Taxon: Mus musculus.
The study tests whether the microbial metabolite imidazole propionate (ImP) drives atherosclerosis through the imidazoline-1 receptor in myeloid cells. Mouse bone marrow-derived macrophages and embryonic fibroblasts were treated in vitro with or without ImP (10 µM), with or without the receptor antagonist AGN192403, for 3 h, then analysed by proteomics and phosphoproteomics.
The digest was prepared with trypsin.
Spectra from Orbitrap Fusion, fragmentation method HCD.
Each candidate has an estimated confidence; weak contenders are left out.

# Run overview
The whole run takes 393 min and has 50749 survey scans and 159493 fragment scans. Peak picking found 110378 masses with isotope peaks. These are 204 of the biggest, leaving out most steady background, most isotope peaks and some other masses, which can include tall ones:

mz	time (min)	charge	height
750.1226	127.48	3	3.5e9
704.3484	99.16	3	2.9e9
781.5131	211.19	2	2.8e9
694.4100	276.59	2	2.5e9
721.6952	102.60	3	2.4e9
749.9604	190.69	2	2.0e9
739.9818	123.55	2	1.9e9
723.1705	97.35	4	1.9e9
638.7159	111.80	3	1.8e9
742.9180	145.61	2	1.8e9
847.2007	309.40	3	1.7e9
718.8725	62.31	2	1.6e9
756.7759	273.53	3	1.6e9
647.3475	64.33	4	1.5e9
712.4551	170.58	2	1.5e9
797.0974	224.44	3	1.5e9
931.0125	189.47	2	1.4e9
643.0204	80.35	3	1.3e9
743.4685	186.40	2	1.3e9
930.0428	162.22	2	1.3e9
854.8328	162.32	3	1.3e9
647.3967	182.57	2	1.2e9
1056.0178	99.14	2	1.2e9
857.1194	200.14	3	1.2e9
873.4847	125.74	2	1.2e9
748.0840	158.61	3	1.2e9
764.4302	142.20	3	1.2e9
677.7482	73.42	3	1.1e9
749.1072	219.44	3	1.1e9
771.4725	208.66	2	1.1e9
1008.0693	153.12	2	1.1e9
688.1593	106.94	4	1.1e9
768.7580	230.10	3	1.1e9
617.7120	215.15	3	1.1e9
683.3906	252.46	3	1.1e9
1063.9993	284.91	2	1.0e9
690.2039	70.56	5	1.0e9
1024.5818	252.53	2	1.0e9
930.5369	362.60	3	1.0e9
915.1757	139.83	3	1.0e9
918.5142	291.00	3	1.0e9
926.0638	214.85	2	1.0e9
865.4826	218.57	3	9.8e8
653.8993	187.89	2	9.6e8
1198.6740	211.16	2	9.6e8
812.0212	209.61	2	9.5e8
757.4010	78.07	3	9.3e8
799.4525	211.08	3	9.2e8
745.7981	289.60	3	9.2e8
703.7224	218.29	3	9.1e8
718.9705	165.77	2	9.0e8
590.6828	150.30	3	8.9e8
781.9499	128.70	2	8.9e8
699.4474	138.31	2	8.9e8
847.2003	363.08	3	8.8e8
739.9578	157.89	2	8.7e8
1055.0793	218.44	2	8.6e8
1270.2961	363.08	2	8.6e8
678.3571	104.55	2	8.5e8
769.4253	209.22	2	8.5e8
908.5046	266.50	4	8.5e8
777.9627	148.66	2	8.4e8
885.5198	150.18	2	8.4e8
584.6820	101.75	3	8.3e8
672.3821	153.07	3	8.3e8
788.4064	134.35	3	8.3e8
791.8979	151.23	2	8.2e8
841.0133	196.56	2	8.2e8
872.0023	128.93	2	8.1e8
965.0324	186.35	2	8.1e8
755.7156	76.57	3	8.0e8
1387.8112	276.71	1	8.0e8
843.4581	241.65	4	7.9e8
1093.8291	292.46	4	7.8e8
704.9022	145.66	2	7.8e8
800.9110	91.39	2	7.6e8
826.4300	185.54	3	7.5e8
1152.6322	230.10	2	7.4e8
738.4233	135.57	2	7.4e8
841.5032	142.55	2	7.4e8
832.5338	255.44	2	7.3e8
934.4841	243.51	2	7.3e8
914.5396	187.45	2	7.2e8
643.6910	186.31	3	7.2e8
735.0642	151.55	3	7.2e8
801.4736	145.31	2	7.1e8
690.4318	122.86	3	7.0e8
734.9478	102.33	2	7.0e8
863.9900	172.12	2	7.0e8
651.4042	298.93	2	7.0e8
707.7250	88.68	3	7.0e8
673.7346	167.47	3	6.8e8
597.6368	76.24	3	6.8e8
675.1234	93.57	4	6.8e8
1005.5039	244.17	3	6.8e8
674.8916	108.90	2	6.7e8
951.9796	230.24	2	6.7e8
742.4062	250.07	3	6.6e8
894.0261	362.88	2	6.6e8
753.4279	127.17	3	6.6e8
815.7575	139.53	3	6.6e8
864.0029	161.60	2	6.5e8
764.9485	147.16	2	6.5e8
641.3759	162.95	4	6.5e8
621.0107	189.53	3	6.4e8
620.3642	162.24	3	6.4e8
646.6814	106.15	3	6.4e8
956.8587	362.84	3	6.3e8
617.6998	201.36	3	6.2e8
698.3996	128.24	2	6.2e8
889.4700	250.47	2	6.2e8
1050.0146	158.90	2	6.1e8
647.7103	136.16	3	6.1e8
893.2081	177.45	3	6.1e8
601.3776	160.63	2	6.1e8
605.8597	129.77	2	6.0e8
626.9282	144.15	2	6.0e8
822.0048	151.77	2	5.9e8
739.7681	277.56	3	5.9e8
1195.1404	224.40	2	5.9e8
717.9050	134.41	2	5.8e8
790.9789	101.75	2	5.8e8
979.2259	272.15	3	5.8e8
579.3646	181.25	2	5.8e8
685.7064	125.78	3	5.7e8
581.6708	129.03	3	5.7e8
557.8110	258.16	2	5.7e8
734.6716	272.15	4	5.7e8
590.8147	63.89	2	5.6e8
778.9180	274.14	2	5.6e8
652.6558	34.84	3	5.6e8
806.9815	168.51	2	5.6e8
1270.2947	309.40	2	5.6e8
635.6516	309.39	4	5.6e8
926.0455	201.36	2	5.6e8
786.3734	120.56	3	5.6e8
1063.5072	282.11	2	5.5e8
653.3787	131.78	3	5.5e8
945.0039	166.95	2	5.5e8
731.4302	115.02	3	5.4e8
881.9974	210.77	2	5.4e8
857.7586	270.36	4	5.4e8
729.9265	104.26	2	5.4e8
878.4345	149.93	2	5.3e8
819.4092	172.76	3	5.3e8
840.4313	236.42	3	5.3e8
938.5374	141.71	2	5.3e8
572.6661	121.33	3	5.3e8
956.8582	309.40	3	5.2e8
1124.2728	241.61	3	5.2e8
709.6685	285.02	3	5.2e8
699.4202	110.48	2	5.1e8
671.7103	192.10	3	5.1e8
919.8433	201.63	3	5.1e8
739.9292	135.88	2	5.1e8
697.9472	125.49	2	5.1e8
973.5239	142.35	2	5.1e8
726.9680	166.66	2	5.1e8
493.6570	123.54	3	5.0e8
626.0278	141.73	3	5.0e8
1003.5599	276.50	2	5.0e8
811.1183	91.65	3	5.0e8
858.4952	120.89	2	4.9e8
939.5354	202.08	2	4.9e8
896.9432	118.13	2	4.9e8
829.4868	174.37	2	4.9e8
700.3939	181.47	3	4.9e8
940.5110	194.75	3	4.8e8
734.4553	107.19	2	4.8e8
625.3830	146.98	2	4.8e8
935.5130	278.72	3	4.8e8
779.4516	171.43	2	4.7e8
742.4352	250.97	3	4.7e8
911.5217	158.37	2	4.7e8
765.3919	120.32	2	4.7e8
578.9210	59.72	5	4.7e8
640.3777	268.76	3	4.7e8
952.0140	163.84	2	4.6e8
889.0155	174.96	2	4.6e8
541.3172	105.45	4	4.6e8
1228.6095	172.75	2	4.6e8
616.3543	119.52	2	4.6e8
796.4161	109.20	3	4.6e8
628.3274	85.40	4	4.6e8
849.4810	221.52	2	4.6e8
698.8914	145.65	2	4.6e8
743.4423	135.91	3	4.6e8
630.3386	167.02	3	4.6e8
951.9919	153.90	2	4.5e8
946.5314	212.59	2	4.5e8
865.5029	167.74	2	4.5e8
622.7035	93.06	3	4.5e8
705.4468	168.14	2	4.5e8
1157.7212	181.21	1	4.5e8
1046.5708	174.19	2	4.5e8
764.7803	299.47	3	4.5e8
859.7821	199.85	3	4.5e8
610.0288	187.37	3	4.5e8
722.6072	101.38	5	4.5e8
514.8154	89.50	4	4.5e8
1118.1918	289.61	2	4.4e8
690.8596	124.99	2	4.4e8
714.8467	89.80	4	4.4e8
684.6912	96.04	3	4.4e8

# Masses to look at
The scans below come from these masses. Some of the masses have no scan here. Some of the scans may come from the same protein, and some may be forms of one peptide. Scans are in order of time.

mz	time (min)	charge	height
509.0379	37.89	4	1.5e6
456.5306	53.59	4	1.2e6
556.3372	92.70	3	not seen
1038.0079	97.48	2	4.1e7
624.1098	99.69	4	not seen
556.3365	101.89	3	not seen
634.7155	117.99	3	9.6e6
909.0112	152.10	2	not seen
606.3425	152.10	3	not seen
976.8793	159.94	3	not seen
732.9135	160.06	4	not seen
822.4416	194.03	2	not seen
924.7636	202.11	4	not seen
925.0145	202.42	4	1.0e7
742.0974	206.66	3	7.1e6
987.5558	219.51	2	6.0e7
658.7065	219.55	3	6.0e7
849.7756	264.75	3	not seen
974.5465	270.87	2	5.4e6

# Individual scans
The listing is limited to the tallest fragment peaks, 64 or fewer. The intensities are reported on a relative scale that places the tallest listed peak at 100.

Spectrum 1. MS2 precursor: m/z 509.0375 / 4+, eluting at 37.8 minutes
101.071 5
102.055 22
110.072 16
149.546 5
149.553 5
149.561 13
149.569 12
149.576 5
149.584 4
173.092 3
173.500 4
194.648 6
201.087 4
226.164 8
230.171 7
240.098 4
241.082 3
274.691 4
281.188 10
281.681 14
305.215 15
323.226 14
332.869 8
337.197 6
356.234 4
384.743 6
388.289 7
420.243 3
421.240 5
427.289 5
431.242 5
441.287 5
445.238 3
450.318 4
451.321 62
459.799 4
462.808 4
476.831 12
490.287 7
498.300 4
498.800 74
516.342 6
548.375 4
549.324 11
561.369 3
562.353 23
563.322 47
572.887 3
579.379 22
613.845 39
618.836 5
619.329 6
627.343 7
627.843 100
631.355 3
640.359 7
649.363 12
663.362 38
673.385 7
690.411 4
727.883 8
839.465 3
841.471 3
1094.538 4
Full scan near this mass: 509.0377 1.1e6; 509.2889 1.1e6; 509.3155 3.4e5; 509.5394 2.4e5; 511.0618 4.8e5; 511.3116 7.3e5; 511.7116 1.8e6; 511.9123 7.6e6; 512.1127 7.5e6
Rank 1: (tmtpro)-RLHGLDEEAEQK(tmtpro) (near certain, 99%)
From: DNA replication licensing factor MCM4 (Mcm4, P49717)
Assignments:
ion	m/z
y1	451.321
y1++	226.164
y2	579.379
b3++	356.234
b4++	384.743
b5++	441.287
b6++	498.800
b6+++	332.869
b7++	563.322
b8++	627.843
b9++	663.362
b10++	727.883
y2-H2O	561.369
y2-NH3	562.353
y2-NH3++	281.681
y3-H2O	690.411
b6-NH3++	490.287
b8-H2O++	618.836
b8-NH3++	619.329
internal-EA-CO	173.092
internal-EA	201.087
Imm-Q	101.071
Imm-E	102.055
Imm-H	110.072
whole tag	305.215

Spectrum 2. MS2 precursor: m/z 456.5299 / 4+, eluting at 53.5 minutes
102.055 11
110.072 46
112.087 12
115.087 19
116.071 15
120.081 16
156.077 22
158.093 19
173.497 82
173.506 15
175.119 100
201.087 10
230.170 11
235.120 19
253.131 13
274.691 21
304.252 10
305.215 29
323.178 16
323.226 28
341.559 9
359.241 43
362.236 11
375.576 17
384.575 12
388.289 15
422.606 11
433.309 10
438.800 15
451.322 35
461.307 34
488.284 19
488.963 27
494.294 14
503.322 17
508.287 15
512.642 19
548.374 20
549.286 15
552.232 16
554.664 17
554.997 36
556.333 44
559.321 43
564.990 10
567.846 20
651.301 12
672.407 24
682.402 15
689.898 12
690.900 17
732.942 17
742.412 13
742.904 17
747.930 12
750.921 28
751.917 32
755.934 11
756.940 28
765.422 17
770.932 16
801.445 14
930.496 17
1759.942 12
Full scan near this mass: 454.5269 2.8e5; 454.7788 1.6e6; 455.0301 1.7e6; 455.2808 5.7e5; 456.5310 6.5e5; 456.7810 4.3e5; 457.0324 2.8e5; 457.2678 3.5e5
Rank 1: (tmtpro)-RK(tmtpro)EELAEALR (near certain, 99%)
From: DNA replication licensing factor MCM4 (Mcm4, P49717)
Assignments:
ion	m/z
y1	175.119
y3	359.241
y4	488.284
y5	559.321
y6	672.407
y7	801.445
y8	930.496
b1	461.307
b3+++	341.559
b4+++	384.575
b7++	732.942
b7+++	488.963
b8+++	512.642
y1-NH3	158.093
b2-NH3++	438.800
b3-NH3++	503.322
b4-NH3++	567.846
Imm-E	102.055
Imm-R-NH3	112.087
whole tag	305.215

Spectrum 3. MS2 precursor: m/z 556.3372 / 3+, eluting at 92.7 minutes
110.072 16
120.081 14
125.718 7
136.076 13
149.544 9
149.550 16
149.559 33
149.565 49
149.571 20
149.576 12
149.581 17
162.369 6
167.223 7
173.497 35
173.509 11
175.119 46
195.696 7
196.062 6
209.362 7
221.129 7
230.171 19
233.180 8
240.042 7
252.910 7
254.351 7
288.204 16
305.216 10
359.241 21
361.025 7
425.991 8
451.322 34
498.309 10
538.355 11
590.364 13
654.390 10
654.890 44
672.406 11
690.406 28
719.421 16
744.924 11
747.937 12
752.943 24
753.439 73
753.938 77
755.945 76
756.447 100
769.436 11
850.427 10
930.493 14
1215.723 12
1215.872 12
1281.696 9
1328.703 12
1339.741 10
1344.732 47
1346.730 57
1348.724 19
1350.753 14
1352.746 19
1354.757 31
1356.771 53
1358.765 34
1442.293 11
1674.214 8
Against scan 2, the neutral mass is about 156.10 Da lighter. Recurring here: scan 2's y1, y3, y6 and y8. Shifted by that mass, divided by the ion's charge: that scan's b7++ to 654.890 (b6++ here).
Rank 1: (tmtpro)-K(tmtpro)EELAEALR (near certain, 99%)
From: DNA replication licensing factor MCM4 (Mcm4, P49717)
Assignments:
ion	m/z
y1	175.119
y2	288.204
y3	359.241
y6	672.406
y8	930.493
b3++	498.309
b5++	590.364
b6++	654.890
b7++	690.406
y6-H2O	654.390
whole tag	305.216

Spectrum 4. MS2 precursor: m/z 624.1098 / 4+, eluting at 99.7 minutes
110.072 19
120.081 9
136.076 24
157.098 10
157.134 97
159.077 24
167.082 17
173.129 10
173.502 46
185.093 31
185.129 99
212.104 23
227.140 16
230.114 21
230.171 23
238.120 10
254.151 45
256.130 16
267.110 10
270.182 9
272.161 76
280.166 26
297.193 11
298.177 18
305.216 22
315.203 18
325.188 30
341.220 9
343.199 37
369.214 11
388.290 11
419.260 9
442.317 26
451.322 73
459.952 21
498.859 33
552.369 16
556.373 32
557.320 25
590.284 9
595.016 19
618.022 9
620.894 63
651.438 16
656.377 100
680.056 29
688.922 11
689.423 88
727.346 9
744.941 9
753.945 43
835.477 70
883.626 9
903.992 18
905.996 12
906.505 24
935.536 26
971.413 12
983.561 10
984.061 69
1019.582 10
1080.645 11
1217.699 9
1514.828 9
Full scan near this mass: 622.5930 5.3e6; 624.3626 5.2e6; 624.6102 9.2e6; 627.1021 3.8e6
Rank 1: LASALAPSIYEHEDIK(tmtpro)K(tmtpro) (near certain, 99%)
From: DNA replication licensing factor MCM4 (Mcm4, P49717)
Assignments:
ion	m/z
y1	451.322
y2	883.626
y2++	442.317
y3++	498.859
y4++	556.373
y5++	620.894
y6++	689.423
y6+++	459.952
y7++	753.945
y8++	835.477
y8+++	557.320
y9+++	595.016
y10++	935.536
y11++	984.061
y11+++	656.377
y12++	1019.582
y12+++	680.056
b2	185.129
b3	272.161
b4	343.199
y7-H2O++	744.941
b3-H2O	254.151
b4-H2O	325.188
a2	157.134
a4	315.203
internal-PS-CO	157.098
internal-AS	159.077
internal-PS-H2O	167.082
internal-PS	185.093
internal-ASA-H2O	212.104
internal-ASA	230.114
internal-APS-H2O	238.120
internal-APS	256.130
internal-EH	267.110
internal-PSI-H2O	280.166
internal-PSI	298.177
internal-LAPS	369.214
internal-PSIYE	590.284
internal-PSIYEH	727.346
Imm-H	110.072
Imm-Y	136.076
whole tag	305.216

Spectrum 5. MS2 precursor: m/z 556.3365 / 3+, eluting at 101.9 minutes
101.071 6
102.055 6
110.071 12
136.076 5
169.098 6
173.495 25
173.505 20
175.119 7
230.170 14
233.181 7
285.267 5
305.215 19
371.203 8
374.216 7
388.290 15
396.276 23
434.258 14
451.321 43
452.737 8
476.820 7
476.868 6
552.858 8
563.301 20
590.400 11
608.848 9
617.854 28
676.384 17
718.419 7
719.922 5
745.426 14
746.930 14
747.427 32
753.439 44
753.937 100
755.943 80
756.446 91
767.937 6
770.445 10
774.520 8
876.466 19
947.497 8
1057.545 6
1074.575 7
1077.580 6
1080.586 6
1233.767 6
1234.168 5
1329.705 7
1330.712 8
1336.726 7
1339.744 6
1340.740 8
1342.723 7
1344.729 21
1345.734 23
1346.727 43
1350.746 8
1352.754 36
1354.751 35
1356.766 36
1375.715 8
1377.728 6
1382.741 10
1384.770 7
Rank 1: (tmtpro)-EELAEALRK(tmtpro) (near certain, 99%)
From: DNA replication licensing factor MCM4 (Mcm4, P49717)
Assignments:
ion	m/z
y1	451.321
y4++	396.276
y7++	552.858
b1	434.258
b2	563.301
b3	676.384
b4	747.427
b5	876.466
b6	947.497
b8++	608.848
y2-NH3	590.400
y4-NH3	774.520
Imm-E	102.055
whole tag	305.215

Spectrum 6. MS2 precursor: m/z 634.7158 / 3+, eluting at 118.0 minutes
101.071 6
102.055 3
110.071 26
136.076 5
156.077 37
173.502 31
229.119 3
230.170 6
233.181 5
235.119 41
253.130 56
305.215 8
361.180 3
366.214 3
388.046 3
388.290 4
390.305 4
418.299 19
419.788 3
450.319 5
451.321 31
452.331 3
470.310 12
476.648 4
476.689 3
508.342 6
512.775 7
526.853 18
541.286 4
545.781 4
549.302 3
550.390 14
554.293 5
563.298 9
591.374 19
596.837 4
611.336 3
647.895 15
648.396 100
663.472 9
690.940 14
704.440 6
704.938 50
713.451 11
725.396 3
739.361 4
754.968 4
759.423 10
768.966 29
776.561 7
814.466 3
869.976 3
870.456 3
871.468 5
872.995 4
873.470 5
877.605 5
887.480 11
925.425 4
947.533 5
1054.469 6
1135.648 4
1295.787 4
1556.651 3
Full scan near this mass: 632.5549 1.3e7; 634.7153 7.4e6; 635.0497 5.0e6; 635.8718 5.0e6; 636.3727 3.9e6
Rank 1: (tmtpro)-K(tmtpro)TTIENIQLPH (near certain, 99%)
From: DNA replication licensing factor MCM4 (Mcm4, P49717)
Assignments:
ion	m/z
y1	156.077
y2	253.130
y3	366.214
b2++	419.788
b3++	470.310
b4++	526.853
b5++	591.374
b6	1295.787
b6++	648.396
b7++	704.938
b8++	768.966
y2-H2O	235.119
Imm-Q	101.071
Imm-E	102.055
Imm-H	110.071
whole tag	305.215

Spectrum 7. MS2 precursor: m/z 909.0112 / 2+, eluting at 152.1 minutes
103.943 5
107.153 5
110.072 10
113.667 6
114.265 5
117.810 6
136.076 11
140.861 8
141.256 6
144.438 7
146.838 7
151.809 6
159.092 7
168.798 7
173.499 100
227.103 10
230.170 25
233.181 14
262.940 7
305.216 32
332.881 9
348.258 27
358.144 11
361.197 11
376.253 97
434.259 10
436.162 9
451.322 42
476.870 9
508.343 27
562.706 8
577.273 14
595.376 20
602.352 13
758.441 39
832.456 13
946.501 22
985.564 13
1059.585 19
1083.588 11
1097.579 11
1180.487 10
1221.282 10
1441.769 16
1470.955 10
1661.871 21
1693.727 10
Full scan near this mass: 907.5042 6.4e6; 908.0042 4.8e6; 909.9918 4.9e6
Rank 1: (tmtpro)-APEMVNLYSGK(tmtpro) (near certain, 99%)
From: AP2-associated protein kinase 1 (Aak1, Q3UHJ0)
Assignments:
ion	m/z
y1	451.322
y2	508.343
y3	595.376
y4	758.441
y6	985.564
y10	1441.769
b1	376.253
b3	602.352
b5	832.456
b6	946.501
b7	1059.585
a1	348.258
internal-PE	227.103
internal-PEM	358.144
Imm-Y	136.076
whole tag	305.216

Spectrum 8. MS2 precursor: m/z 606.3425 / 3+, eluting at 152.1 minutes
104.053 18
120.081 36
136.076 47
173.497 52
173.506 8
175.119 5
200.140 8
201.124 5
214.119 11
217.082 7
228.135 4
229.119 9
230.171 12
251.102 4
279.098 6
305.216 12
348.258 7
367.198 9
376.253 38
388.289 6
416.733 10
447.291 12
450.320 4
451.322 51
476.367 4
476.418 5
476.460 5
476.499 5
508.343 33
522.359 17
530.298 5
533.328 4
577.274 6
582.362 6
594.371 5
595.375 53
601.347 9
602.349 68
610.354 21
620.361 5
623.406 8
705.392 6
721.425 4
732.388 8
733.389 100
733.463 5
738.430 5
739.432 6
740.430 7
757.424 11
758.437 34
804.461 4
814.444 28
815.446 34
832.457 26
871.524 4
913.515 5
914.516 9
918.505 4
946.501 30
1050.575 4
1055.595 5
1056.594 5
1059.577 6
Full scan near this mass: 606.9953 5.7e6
Same neutral mass as scan 7, at another charge and at about the same time. Recurring here: that scan's b3, b5, b6, b7, y1, y2, y3 and y4.
Rank 1: (tmtpro)-APEMVNLYSGK(tmtpro) (near certain, 99%)
From: AP2-associated protein kinase 1 (Aak1, Q3UHJ0)
Assignments:
ion	m/z
y1	451.322
y2	508.343
y3	595.375
y4	758.437
y5	871.524
b1	376.253
b3	602.349
b4	733.389
b5	832.457
b6	946.501
b7	1059.577
y4-H2O	740.430
b5-H2O	814.444
a1	348.258
a4	705.392
a5	804.461
a6	918.505
internal-NL-CO	200.140
internal-VN	214.119
internal-NL	228.135
internal-YS	251.102
Imm-M	104.053
Imm-Y	136.076
whole tag	305.216
Apparently also in the isolation window: (tmtpro)-AAYFGVYDTAK(tmtpro)/3 at m/z 605.34, with b2 447.291, y2 522.359, b3 610.354, y3 623.406, y4 738.430, b4 757.424, b6 913.515

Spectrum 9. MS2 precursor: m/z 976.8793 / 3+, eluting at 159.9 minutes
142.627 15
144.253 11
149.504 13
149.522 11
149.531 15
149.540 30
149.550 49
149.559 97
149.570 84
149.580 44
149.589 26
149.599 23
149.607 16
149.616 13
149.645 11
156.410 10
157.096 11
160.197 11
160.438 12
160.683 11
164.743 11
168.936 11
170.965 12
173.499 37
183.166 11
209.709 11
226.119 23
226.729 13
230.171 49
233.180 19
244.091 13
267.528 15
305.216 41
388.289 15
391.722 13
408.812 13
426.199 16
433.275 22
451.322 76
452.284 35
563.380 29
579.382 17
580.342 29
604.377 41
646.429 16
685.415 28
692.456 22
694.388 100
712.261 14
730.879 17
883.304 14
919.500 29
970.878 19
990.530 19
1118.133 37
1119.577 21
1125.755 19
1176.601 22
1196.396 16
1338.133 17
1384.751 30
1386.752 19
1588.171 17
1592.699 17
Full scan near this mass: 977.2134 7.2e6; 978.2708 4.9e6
Rank 1: (tmtpro)-FQNPQAEGVNAVEDEIK(tmtpro)K(tmtpro) (near certain, 99%)
From: AP2-associated protein kinase 1 (Aak1, Q3UHJ0)
Assignments:
ion	m/z
y1	451.322
y4	1125.755
y4++	563.380
y6++	685.415
y15++	1118.133
b1	452.284
b2	580.342
b3	694.388
b5	919.500
b6	990.530
b7	1119.577
b8	1176.601
precursor-H2O+++	970.878
internal-PQAE	426.199
whole tag	305.216

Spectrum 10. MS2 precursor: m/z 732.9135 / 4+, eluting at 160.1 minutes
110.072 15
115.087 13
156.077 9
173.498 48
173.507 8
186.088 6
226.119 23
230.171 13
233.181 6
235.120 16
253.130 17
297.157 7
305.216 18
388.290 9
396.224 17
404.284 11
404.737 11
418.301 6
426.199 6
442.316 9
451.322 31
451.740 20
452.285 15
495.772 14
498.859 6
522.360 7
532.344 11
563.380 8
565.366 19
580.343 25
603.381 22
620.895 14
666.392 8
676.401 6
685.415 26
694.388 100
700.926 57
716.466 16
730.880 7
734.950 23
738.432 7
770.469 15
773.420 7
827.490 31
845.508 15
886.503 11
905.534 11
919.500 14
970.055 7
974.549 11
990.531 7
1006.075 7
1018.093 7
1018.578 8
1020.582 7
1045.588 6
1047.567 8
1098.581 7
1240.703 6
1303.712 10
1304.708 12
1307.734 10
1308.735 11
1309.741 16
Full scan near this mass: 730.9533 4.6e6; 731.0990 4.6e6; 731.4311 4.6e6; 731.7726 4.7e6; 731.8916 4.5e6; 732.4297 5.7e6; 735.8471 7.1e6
The same neutral mass as scan 9, in a different charge state and at about the same time. Shared peaks include that scan's b1, b2, b3, b5, b6, y1, y4++ and y6++.
Rank 1: (tmtpro)-FQNPQAEGVNAVEDEIK(tmtpro)K(tmtpro) (near certain, 99%)
From: AP2-associated protein kinase 1 (Aak1, Q3UHJ0)
Assignments:
ion	m/z
y1	451.322
y2++	442.316
y3++	498.859
y4++	563.380
y5++	620.895
y6++	685.415
y7++	734.950
y8++	770.469
y9++	827.490
y11++	905.534
y12++	970.055
b1	452.285
b2	580.343
b3	694.388
b5	919.500
b6	990.531
a3	666.392
internal-PQA	297.157
internal-PQAE	426.199
whole tag	305.216

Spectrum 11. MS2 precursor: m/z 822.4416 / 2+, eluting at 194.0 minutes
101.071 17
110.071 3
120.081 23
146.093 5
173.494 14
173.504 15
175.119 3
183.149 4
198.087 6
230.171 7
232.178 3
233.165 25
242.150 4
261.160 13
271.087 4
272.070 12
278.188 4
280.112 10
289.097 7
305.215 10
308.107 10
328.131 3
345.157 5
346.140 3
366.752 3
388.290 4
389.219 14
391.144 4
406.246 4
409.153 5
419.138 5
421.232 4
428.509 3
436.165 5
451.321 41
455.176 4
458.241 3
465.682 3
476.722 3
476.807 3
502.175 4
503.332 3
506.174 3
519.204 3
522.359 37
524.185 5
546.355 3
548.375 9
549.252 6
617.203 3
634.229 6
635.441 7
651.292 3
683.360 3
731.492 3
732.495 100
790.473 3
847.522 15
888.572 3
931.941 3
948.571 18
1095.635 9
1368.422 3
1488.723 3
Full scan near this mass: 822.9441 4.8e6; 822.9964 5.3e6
Rank 1: FLQC(cam)FTDPLAK(tmtpro) (near certain, 99%)
From: DNA replication licensing factor MCM4 (Mcm4, P49717)
Assignments:
ion	m/z
y1	451.321
y2	522.359
y3	635.441
y4	732.495
y5	847.522
y6	948.571
y7	1095.635
b2	261.160
b3	389.219
b4	549.252
y9-H2O++	683.360
a2	233.165
internal-LQ	242.150
internal-C(cam)F-CO	280.112
internal-QC(cam)	289.097
internal-C(cam)F	308.107
internal-C(cam)FT-H2O	391.144
internal-C(cam)FT	409.153
internal-QC(cam)F	436.165
internal-C(cam)FTD	524.185
Imm-Q	101.071
Imm-F	120.081
whole tag	305.215

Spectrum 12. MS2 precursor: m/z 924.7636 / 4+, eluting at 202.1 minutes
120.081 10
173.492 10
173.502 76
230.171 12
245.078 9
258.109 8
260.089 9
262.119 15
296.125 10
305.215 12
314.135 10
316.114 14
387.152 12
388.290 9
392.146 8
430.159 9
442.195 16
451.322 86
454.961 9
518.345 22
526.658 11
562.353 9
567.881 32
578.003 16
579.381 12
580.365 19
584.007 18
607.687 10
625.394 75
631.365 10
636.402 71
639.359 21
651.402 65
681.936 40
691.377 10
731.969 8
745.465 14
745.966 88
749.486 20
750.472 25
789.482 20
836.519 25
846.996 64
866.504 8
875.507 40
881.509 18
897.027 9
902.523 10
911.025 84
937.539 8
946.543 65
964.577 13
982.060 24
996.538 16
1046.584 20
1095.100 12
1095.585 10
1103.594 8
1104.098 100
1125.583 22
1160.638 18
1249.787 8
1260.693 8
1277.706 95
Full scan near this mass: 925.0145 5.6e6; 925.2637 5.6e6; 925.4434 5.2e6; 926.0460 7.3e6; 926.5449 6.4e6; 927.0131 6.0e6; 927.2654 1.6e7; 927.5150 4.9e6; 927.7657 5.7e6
Rank 1: (tmtpro)-K(tmtpro)GLQVDLQSDGAAAEDIVPSEQSLGQK(tmtpro) (near certain, 99%)
From: DNA replication licensing factor MCM4 (Mcm4, P49717)
Assignments:
ion	m/z
y1	451.322
y2	579.381
y3	636.402
y4	749.486
y5	836.519
y6	964.577
y9	1277.706
y9++	639.359
b4++	518.345
b5++	567.881
b6	1249.787
b6++	625.394
b7++	681.936
b8++	745.966
b9++	789.482
b10++	846.996
b11++	875.507
b12++	911.025
b13++	946.543
b14++	982.060
b15++	1046.584
b16++	1104.098
b17++	1160.638
y2-NH3	562.353
b11-H2O++	866.504
b13-H2O++	937.539
b16-H2O++	1095.100
b16-NH3++	1095.585
internal-ED	245.078
internal-EQ	258.109
internal-SDG	260.089
internal-PSE-H2O	296.125
internal-PSE	314.135
internal-AED	316.114
internal-AAED	387.152
internal-PSEQ	442.195
whole tag	305.215

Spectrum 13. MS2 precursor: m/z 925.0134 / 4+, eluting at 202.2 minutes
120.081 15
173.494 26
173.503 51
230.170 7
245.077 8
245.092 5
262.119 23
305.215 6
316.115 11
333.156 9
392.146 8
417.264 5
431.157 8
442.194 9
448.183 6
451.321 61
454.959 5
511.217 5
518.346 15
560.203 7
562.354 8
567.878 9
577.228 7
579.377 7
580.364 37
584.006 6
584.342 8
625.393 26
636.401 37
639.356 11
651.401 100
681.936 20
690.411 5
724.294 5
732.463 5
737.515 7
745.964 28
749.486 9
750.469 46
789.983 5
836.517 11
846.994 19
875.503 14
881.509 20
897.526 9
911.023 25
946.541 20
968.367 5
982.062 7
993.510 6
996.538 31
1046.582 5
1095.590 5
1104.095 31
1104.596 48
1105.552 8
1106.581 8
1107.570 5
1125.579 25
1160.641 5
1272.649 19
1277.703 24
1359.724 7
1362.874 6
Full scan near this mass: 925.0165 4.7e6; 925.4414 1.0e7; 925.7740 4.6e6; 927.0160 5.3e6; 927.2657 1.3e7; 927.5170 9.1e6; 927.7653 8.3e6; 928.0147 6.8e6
Rank 1: (tmtpro)-K(tmtpro)GLQVDLQSDGAAAEDIVPSEQSLGQK(tmtpro) picked at isotope +1 (near certain, 99%)
From: DNA replication licensing factor MCM4 (Mcm4, P49717)
Assignments:
ion	m/z
y1	451.321
y2	579.377
y3	636.401
y4	749.486
y5	836.517
y9	1277.703
y9++	639.356
b1	737.515
b4++	518.346
b5++	567.878
b6++	625.393
b7	1362.874
b7++	681.936
b8++	745.964
b10++	846.994
b11++	875.503
b12++	911.023
b13++	946.541
b14++	982.062
b15++	1046.582
b16++	1104.095
b17++	1160.641
y2-NH3	562.354
y4-NH3	732.463
y22-H2O++	1272.649
b16-NH3++	1095.590
internal-ED	245.077
internal-AED	316.115
internal-PSEQ	442.194
whole tag	305.215
b16++ isotope	1104.596

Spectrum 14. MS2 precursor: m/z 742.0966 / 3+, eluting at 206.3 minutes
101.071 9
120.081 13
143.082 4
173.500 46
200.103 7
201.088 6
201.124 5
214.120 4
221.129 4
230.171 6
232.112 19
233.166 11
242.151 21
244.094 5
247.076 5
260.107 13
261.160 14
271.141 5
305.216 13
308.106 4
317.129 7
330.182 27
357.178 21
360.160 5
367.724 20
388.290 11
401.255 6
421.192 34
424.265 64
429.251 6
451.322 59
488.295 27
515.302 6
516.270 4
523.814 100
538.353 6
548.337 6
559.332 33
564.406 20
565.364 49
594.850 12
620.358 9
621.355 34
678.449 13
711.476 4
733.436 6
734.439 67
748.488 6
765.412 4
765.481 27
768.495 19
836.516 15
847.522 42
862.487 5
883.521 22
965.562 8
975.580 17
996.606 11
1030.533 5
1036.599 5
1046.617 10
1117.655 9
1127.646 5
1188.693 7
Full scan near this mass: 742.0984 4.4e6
Rank 1: (tmtpro)-STQLLQAAAAEASLNK(tmtpro) (near certain, 99%)
From: AP2-associated protein kinase 1 (Aak1, Q3UHJ0)
Assignments:
ion	m/z
y1	451.322
y2	565.364
y3	678.449
y4	765.481
y5	836.516
y6	965.562
y7	1036.599
b3	621.355
b4	734.439
b5	847.522
b6	975.580
b7	1046.617
b8	1117.655
b9	1188.693
y2-NH3	548.337
internal-AAA	214.120
internal-QAA	271.141
Imm-Q	101.071
whole tag	305.216

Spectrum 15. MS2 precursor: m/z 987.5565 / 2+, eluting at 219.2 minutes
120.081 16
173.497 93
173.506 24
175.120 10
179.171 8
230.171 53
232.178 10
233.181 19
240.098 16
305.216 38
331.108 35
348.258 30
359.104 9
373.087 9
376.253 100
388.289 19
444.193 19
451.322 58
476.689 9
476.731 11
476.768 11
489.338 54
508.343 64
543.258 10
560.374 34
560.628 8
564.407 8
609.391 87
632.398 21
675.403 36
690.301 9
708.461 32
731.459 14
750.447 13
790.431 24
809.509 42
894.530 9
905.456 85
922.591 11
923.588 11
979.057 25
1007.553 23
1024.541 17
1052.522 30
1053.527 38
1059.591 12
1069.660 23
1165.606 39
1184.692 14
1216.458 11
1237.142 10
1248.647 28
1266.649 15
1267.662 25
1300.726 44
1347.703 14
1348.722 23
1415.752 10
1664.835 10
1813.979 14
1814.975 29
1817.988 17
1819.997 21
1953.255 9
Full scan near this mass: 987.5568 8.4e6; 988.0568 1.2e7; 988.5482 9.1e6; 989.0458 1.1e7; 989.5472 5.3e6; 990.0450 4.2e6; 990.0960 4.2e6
Rank 1: (tmtpro)-ALADDDFLTVTGK(tmtpro) (near certain, 99%)
From: DNA replication licensing factor MCM4 (Mcm4, P49717)
Assignments:
ion	m/z
y1	451.322
y2	508.343
y3	609.391
y4	708.461
y5	809.509
y6	922.591
y7	1069.660
y8	1184.692
b1	376.253
b2	489.338
b3	560.374
b4	675.403
b5	790.431
b6	905.456
b7	1052.522
b8	1165.606
b9	1266.649
b9-H2O	1248.647
a1	348.258
Imm-F	120.081
whole tag	305.216
y6 isotope	923.588
b7 isotope	1053.527

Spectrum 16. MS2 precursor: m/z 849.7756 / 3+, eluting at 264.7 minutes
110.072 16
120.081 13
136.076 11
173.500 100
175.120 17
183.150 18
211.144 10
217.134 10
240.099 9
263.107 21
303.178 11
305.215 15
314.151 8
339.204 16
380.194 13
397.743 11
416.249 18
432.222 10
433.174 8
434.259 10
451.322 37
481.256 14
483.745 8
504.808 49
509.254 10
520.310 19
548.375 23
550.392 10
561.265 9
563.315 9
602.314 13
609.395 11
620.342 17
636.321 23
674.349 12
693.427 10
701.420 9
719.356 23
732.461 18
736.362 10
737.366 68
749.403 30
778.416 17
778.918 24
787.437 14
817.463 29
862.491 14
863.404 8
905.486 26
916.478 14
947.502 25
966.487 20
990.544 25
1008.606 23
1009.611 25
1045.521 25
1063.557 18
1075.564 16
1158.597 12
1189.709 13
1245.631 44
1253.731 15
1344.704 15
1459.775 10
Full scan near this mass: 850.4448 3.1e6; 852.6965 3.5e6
Rank 1: (tmtpro)-ESDTPLQQVSIEEILEEQR (near certain, 99%)
From: U6 snRNA-associated Sm-like protein LSm1 (Lsm1, Q8VC85)
Assignments:
ion	m/z
y1	175.120
y2	303.178
y3	432.222
y4	561.265
y5	674.349
y6	787.437
y7	916.478
y8	1045.521
y9	1158.597
y10	1245.631
y11	1344.704
b1	434.259
b3	636.321
b4	737.366
b6	947.502
b7	1075.564
b4-H2O	719.356
internal-PLQ	339.204
whole tag	305.215

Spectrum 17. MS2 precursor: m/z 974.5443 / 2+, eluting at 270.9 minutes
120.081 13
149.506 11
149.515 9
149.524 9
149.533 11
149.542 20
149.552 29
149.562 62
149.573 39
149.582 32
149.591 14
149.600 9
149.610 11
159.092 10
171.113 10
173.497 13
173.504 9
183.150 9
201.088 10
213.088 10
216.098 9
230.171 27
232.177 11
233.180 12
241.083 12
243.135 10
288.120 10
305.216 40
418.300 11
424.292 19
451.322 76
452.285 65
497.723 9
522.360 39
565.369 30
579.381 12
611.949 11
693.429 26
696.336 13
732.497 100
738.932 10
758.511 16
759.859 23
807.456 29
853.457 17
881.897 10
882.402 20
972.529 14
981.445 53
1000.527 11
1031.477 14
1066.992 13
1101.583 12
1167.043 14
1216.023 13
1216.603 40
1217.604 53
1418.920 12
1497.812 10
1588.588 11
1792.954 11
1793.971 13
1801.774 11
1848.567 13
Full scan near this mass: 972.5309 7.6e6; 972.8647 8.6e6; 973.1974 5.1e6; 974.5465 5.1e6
Compared with scan 11, this peptide measures about 304.21 Da heavier. Recurring here: scan 11's y1, y2 and y4. Moved by the same mass: that scan's b2 to 565.369, b3 to 693.429, b4 to 853.457.
Rank 1: (tmtpro)-FLQC(cam)FTDPLAK(tmtpro) (near certain, 99%)
From: DNA replication licensing factor MCM4 (Mcm4, P49717)
Assignments:
ion	m/z
y1	451.322
y2	522.360
y4	732.497
b1	452.285
b2	565.369
b3	693.429
b4	853.457
b5	1000.527
b6	1101.583
b7	1216.603
a1	424.292
a5	972.529
Imm-F	120.081
whole tag	305.216
b7 isotope	1217.604

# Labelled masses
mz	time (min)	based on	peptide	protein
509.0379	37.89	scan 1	(tmtpro)-RLHGLDEEAEQK(tmtpro)	Mcm4
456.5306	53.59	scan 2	(tmtpro)-RK(tmtpro)EELAEALR	Mcm4
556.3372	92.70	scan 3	(tmtpro)-K(tmtpro)EELAEALR	Mcm4
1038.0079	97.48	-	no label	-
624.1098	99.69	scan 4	LASALAPSIYEHEDIK(tmtpro)K(tmtpro)	Mcm4
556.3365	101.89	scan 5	(tmtpro)-EELAEALRK(tmtpro)	Mcm4
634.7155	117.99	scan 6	(tmtpro)-K(tmtpro)TTIENIQLPH	Mcm4
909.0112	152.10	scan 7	(tmtpro)-APEMVNLYSGK(tmtpro)	Aak1
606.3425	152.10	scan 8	(tmtpro)-APEMVNLYSGK(tmtpro)	Aak1
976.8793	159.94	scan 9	(tmtpro)-FQNPQAEGVNAVEDEIK(tmtpro)K(tmtpro)	Aak1
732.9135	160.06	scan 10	(tmtpro)-FQNPQAEGVNAVEDEIK(tmtpro)K(tmtpro)	Aak1
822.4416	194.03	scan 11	FLQC(cam)FTDPLAK(tmtpro)	Mcm4
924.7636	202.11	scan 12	(tmtpro)-K(tmtpro)GLQVDLQSDGAAAEDIVPSEQSLGQK(tmtpro)	Mcm4
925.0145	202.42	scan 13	(tmtpro)-K(tmtpro)GLQVDLQSDGAAAEDIVPSEQSLGQK(tmtpro) picked at isotope +1	Mcm4
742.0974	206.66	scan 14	(tmtpro)-STQLLQAAAAEASLNK(tmtpro)	Aak1
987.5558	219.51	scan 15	(tmtpro)-ALADDDFLTVTGK(tmtpro)	Mcm4
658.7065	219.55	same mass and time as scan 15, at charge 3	(tmtpro)-ALADDDFLTVTGK(tmtpro)	Mcm4
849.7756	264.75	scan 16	(tmtpro)-ESDTPLQQVSIEEILEEQR	Lsm1
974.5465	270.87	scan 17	(tmtpro)-FLQC(cam)FTDPLAK(tmtpro)	Mcm4

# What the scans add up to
- Scans 1, 2, 3, 4, 5, 6, 11, 12, 13, 15 and 17: 9 peptides of DNA replication licensing factor MCM4 (Mcm4, P49717). These scans cover residues 122-148, 168-178, 427-438, 461-477, 627-637, 796-806 and 845-857 of its 862 residues.
- Scans 7, 8, 9, 10 and 14: 3 peptides of AP2-associated protein kinase 1 (Aak1, Q3UHJ0). These scans cover residues 202-219, 227-237 and 650-665 of its 959 residues.